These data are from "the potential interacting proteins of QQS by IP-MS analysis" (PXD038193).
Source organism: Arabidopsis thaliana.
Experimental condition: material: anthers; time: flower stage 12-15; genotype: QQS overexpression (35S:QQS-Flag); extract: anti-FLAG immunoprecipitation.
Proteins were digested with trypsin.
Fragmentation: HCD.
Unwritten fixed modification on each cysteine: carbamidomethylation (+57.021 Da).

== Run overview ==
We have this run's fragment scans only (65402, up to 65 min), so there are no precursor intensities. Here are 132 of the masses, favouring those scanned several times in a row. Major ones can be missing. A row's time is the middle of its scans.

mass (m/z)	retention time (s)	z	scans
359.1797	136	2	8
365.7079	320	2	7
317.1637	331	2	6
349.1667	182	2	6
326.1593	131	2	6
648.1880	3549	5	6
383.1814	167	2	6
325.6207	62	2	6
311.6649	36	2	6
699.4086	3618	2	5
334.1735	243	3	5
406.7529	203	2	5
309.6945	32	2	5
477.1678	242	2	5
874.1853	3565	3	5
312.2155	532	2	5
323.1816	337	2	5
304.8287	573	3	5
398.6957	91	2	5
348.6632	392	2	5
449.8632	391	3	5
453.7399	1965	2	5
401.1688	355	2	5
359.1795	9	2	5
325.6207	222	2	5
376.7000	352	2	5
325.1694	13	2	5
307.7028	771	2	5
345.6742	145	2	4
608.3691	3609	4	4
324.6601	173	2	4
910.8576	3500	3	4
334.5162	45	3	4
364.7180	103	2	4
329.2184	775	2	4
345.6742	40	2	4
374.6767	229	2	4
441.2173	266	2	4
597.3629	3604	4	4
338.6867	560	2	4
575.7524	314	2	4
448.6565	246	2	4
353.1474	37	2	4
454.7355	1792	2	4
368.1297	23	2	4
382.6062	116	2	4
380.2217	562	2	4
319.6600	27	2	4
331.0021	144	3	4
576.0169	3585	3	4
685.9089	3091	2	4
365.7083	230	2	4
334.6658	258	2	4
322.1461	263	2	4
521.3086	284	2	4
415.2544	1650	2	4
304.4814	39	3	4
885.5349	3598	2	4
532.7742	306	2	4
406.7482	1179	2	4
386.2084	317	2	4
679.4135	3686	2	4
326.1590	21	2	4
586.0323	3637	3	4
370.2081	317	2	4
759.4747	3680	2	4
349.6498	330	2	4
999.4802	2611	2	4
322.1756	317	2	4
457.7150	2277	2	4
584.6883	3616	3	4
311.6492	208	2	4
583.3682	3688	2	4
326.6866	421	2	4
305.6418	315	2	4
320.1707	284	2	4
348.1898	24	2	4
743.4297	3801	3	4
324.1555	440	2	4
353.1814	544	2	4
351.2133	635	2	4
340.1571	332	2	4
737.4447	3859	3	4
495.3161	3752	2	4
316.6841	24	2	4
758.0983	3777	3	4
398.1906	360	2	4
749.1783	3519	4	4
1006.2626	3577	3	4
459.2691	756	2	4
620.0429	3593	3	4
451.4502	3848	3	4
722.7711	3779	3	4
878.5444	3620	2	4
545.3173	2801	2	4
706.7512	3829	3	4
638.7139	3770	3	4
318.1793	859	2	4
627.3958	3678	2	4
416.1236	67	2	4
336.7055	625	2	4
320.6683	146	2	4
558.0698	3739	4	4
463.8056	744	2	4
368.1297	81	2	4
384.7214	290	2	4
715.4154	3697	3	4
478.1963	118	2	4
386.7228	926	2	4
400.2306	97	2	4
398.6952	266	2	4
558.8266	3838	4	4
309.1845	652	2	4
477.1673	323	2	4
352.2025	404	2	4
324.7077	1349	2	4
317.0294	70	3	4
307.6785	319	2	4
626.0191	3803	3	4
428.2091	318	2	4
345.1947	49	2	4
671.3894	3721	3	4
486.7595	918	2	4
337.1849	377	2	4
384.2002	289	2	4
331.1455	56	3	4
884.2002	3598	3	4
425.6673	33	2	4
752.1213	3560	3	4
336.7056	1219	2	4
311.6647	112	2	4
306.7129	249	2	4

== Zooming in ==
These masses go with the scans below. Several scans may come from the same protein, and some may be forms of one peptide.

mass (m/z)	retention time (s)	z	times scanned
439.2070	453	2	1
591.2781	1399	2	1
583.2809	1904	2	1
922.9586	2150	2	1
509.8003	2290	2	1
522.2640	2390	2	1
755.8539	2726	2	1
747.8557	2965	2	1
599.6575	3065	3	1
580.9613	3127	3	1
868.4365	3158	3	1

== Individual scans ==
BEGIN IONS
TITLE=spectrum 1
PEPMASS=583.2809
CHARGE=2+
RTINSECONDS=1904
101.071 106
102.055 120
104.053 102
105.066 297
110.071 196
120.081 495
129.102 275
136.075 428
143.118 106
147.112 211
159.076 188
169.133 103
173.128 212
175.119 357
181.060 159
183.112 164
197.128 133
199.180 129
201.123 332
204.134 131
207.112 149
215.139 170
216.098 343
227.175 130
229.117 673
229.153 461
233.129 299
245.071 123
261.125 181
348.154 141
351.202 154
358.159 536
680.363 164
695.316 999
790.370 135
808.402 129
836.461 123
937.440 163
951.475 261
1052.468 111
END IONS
Assigned peaks: y1 +R = 175.119; y5 = 695.316; y6 +L = 808.402; y7 +E = 937.440; y8 +D = 1052.468; b2 +LD = 229.117; b3 +E = 358.159; a2 = 201.123; immonium E = 102.055; immonium M = 104.053; immonium Y = 136.075
Potential peptides:
1) LDELPEYMR: 99%

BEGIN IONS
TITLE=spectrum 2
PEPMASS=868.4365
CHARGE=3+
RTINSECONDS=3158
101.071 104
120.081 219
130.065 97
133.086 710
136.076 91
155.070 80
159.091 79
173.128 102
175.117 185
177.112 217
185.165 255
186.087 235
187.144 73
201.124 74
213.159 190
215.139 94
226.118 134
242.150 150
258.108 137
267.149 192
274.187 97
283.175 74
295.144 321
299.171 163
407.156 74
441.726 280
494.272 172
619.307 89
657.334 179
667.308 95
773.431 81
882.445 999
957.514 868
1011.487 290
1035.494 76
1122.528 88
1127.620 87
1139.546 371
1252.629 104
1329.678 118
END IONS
Assigned peaks: y1 +R = 175.117; y2 +V = 274.187; y4 +GY = 494.272; y5 +Y = 657.334; y7 +PQ = 882.445; y7^2+ = 441.726; y8 +E = 1011.487; y9 +Q = 1139.546; y10 +I = 1252.629; b2 +IV = 213.159; b5 +ENY = 619.307; y9-17 = 1122.528; b8-18 = 1035.494; a2 = 185.165; internal GQ = 186.087; internal TI-28 = 187.144; internal TI = 215.139; internal PQ = 226.118; internal QI = 242.150; internal QE = 258.108; internal IGQ = 299.171; internal ENY = 407.156; immonium Q = 101.071; immonium F = 120.081; immonium Y = 136.076; immonium W = 159.091
Potential peptides:
1) IVENYFWTIGQIQEPQYGYVR: 99%

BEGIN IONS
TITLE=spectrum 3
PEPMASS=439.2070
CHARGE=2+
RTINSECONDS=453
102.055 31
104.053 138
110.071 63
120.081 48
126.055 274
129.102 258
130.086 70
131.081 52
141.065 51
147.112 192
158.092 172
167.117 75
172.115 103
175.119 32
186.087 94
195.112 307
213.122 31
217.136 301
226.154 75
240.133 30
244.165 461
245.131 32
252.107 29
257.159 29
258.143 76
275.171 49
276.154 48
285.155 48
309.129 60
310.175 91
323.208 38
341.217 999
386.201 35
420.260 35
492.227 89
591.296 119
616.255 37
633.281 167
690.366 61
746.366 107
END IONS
Assigned peaks: y1 +K = 147.112; y2 +Q = 275.171; y5 +NDE = 633.281; y6 +L = 746.366; b2 +ML = 245.131; y1-18 = 129.102; y1-17 = 130.086; y2-18 = 257.159; y2-17 = 258.143; y3-18 = 386.201; y5-17 = 616.255; a2 = 217.136; immonium E = 102.055; immonium M = 104.053
Potential peptides:
1) MLNDEQK: 98%

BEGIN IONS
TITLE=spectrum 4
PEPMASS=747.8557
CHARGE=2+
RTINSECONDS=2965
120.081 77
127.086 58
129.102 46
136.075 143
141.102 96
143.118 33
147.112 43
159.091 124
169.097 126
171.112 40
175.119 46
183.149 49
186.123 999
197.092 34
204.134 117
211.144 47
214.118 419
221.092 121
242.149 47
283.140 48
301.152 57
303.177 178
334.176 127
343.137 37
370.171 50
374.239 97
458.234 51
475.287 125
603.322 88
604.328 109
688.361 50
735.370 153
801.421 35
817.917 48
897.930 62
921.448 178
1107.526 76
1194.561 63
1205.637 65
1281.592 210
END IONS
Assigned peaks: y1 +K = 147.112; y2 +G = 204.134; y4 +GL = 374.239; y5 +T = 475.287; y6 +E = 604.328; y7 +M = 735.370; y8 +W = 921.448; y9 +W = 1107.526; y10 +S = 1194.561; y11 +S = 1281.592; b2 +NV = 214.118; b3 +S = 301.152; y1-18 = 129.102; b2-17 = 197.092; b3-18 = 283.140; b4-18 = 370.171; a2 = 186.123; internal GL-28 = 143.118; internal GL = 171.112; immonium W = 159.091
Potential peptides:
1) NVSSWWMETGLGK: 99%

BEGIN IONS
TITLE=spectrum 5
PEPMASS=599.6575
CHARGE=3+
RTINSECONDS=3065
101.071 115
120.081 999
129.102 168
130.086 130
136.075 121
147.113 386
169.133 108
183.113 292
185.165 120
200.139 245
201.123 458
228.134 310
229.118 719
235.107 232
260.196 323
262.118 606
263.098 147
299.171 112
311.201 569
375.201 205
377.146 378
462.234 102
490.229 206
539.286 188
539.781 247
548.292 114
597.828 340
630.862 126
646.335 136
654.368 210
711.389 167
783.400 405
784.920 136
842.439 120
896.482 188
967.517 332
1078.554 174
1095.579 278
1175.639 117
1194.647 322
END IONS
Assigned peaks: y1 +K = 147.113; y2 +L = 260.196; y5 +QEE = 646.335; y6 +H = 783.400; y7 +I = 896.482; y8 +A = 967.517; y9 +Q = 1095.579; y9^2+ = 548.292; y10 +V = 1194.647; y10^2+ = 597.828; y11^2+ +I = 654.368; y12^2+ +N = 711.389; y13^2+ +F = 784.920; y14^2+ +D = 842.439; b2 +ID = 229.118; b4 +FN = 490.229; y1-18 = 129.102; y1-17 = 130.086; y9-17 = 1078.554; y9-18^2+ = 539.286; y9-17^2+ = 539.781; a2 = 201.123; a4 = 462.234; internal NI-28 = 200.139; internal NI = 228.134; internal FN = 262.118; internal VQA = 299.171; internal FNI = 375.201; internal DFN = 377.146; immonium Q = 101.071; immonium F = 120.081
Potential peptides:
1) IDFNIVQAIHQEELK: 99%

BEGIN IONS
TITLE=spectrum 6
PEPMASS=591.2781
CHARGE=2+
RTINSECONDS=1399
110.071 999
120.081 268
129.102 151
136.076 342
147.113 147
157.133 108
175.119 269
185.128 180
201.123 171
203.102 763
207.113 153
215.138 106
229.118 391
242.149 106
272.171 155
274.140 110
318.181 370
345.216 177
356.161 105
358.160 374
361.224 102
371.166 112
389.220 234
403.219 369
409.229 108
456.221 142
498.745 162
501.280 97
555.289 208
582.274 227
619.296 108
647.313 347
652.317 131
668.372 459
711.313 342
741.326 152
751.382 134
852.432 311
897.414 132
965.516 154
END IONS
Relative to scan 1, the neutral mass is about 15.99 Da heavier. Shared peaks include that scan's b2, b3 and y1. Moved by the same mass: scan 1's y5 to 711.313.
Assigned peaks: y1 +R = 175.119; y5 = 711.313; y5^2+ = 356.161; b2 +LD = 229.118; b3 +E = 358.160; y5-64 = 647.313; a2 = 201.123; prec-18^2+ = 582.274; immonium Y = 136.076
Potential peptides:
1) LDELPEYM(ox)R: 95%

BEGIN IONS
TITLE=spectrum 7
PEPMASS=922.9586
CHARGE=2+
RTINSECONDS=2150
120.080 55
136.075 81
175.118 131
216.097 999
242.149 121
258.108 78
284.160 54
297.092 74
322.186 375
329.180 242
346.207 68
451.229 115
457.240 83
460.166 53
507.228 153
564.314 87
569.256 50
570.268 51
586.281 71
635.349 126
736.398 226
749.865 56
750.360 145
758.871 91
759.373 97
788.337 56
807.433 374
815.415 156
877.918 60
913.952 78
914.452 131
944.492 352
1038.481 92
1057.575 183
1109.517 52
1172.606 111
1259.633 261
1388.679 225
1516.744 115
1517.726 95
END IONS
Assigned peaks: y1 +R = 175.118; y2 +F = 322.186; y3 +E = 451.229; y4 +L = 564.314; y5 +A = 635.349; y6 +T = 736.398; y7 +A = 807.433; y8 +H = 944.492; y9 +L = 1057.575; y10 +D = 1172.606; y11 +S = 1259.633; y12 +E = 1388.679; y13 +Q = 1516.744; y13^2+ = 758.871; y14^2+ +I = 815.415; b2 +TN = 216.097; b3 +I = 329.180; b4 +Q = 457.240; b5 +E = 586.281; b7 +SD = 788.337; b9 +LH = 1038.481; b10 +A = 1109.517; y13-18^2+ = 749.865; y13-17^2+ = 750.360; b5-17 = 569.256; prec-18^2+ = 913.952; prec-17^2+ = 914.452; internal IQ = 242.149; internal QE = 258.108; internal QESD = 460.166; immonium F = 120.080; y13^2+ isotope = 759.373
Potential peptides:
1) TNIQESDLHATALEFR: 99%

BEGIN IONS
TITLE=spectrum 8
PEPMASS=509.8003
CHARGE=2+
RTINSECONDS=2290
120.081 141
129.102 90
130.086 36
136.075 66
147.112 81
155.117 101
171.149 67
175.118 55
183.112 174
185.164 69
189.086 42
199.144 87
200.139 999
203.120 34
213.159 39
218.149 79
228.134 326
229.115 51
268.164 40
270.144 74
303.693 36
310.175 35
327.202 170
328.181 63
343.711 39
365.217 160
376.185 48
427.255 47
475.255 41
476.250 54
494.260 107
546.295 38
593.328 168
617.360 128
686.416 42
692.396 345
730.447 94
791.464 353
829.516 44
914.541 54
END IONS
Assigned peaks: y1 +K = 147.112; y2 +A = 218.149; y3 +F = 365.217; y4 +E = 494.260; y5 +V = 593.328; y6 +V = 692.396; y7 +V = 791.464; b2 +NL = 228.134; b3 +V = 327.202; y1-18 = 129.102; y1-17 = 130.086; y4-18 = 476.250; b3-17 = 310.175; a2 = 200.139; internal VV-28 = 171.149; internal LV-28 = 185.164; internal VV = 199.144; internal LV = 213.159; internal VEF = 376.185; internal VVVE = 427.255; internal VVEF = 475.255; immonium F = 120.081
Potential peptides:
1) NLVVVEFAK: 99%

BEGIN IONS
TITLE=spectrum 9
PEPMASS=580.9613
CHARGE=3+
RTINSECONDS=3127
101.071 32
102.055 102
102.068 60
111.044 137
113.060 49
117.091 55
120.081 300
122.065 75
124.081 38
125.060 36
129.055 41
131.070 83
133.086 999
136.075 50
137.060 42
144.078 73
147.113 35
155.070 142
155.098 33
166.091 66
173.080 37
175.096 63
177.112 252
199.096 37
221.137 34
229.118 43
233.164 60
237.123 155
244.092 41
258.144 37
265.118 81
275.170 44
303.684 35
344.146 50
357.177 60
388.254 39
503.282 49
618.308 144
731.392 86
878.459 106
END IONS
Assigned peaks: y1 +K = 147.113; y2 +Q = 275.170; y3 +L = 388.254; y4 +D = 503.282; y5 +D = 618.308; y6 +I = 731.392; y7 +F = 878.459; b2 +TY = 265.118; y2-17 = 258.144; a2 = 237.123; internal IDD = 344.146; internal LDQ = 357.177; immonium Q = 101.071; immonium E = 102.055; immonium F = 120.081; immonium Y = 136.075
Potential peptides:
1) TYLDQLEFIDDLQK: 99%

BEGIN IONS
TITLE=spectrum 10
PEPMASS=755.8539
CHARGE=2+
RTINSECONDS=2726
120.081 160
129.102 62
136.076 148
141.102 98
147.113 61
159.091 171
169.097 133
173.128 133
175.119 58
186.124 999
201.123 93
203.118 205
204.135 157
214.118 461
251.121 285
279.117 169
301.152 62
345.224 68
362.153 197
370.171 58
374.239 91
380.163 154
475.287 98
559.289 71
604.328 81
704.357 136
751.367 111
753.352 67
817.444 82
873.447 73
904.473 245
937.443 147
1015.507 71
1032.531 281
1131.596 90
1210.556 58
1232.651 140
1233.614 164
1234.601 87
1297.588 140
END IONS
Against scan 4, the neutral mass is about 16.00 Da heavier. The peaks in common include scan 4's b2, b3, y1, y2, y4, y5 and y6. Moved by the same mass: scan 4's y7 to 751.367, y8 to 937.443, y10 to 1210.556, y11 to 1297.588.
Assigned peaks: y1 +K = 147.113; y2 +G = 204.135; y4 +GL = 374.239; y5 +T = 475.287; y6 +E = 604.328; y7 +M(ox) = 751.367; y8 +W = 937.443; y10 +SW = 1210.556; y11 +S = 1297.588; b2 +NV = 214.118; b3 +S = 301.152; y1-18 = 129.102; y8-64 = 873.447; b4-18 = 370.171; a2 = 186.124; immonium W = 159.091
Potential peptides:
1) NVSSWWM(ox)ETGLGK: 99%
Probable co-eluting peptide: FMTVQSLTEEGLR/2 at m/z 755.89, with y1 = 175.119; b2 = 279.117; y3 = 345.224; b3 = 380.163; y6 = 704.357; y7 = 817.444; y8 = 904.473; y9 = 1032.531; y10 = 1131.596; y11 = 1232.651

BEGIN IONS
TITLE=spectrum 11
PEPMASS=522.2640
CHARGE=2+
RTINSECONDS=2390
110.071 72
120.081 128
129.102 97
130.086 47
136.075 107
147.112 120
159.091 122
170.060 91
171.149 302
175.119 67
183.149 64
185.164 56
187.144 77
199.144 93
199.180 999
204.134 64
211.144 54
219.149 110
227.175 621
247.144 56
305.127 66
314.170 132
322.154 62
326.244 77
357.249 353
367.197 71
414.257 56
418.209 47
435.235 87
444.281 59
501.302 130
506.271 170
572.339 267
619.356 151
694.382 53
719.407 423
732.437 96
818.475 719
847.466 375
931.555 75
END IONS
Assigned peaks: y1 +K = 147.112; y2 +G = 204.134; y3 +Y = 367.197; y6 +IDV = 694.382; y1-18 = 129.102; y1-17 = 130.086; a2 = 322.154; a3 = 435.235; immonium Y = 136.075; immonium W = 159.091
Potential peptides:
1) WYIDVYGK: 90%

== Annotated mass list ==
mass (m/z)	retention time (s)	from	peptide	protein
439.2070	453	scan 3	MLNDEQK	TPS10
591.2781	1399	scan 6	LDELPEYM(ox)R	TPS10
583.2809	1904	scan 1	LDELPEYMR	TPS10
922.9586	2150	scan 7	TNIQESDLHATALEFR	TPS10
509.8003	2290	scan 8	NLVVVEFAK	TPS10
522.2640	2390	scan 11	WYIDVYGK	TPS10
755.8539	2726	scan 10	NVSSWWM(ox)ETGLGK	TPS10
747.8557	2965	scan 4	NVSSWWMETGLGK	TPS10
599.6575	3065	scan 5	IDFNIVQAIHQEELK	TPS10
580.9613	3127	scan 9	TYLDQLEFIDDLQK	TPS10
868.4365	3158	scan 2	IVENYFWTIGQIQEPQYGYVR	TPS10

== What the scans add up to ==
- Scans 1, 2, 3, 4, 5, 6, 7, 8, 9, 10 and 11: 9 peptides of Tricyclene synthase, chloroplastic (TPS10, Q9ZUH4). These scans cover residues 87-107, 131-146, 247-254, 260-296, 305-325 and 366-374 of its 591 residues.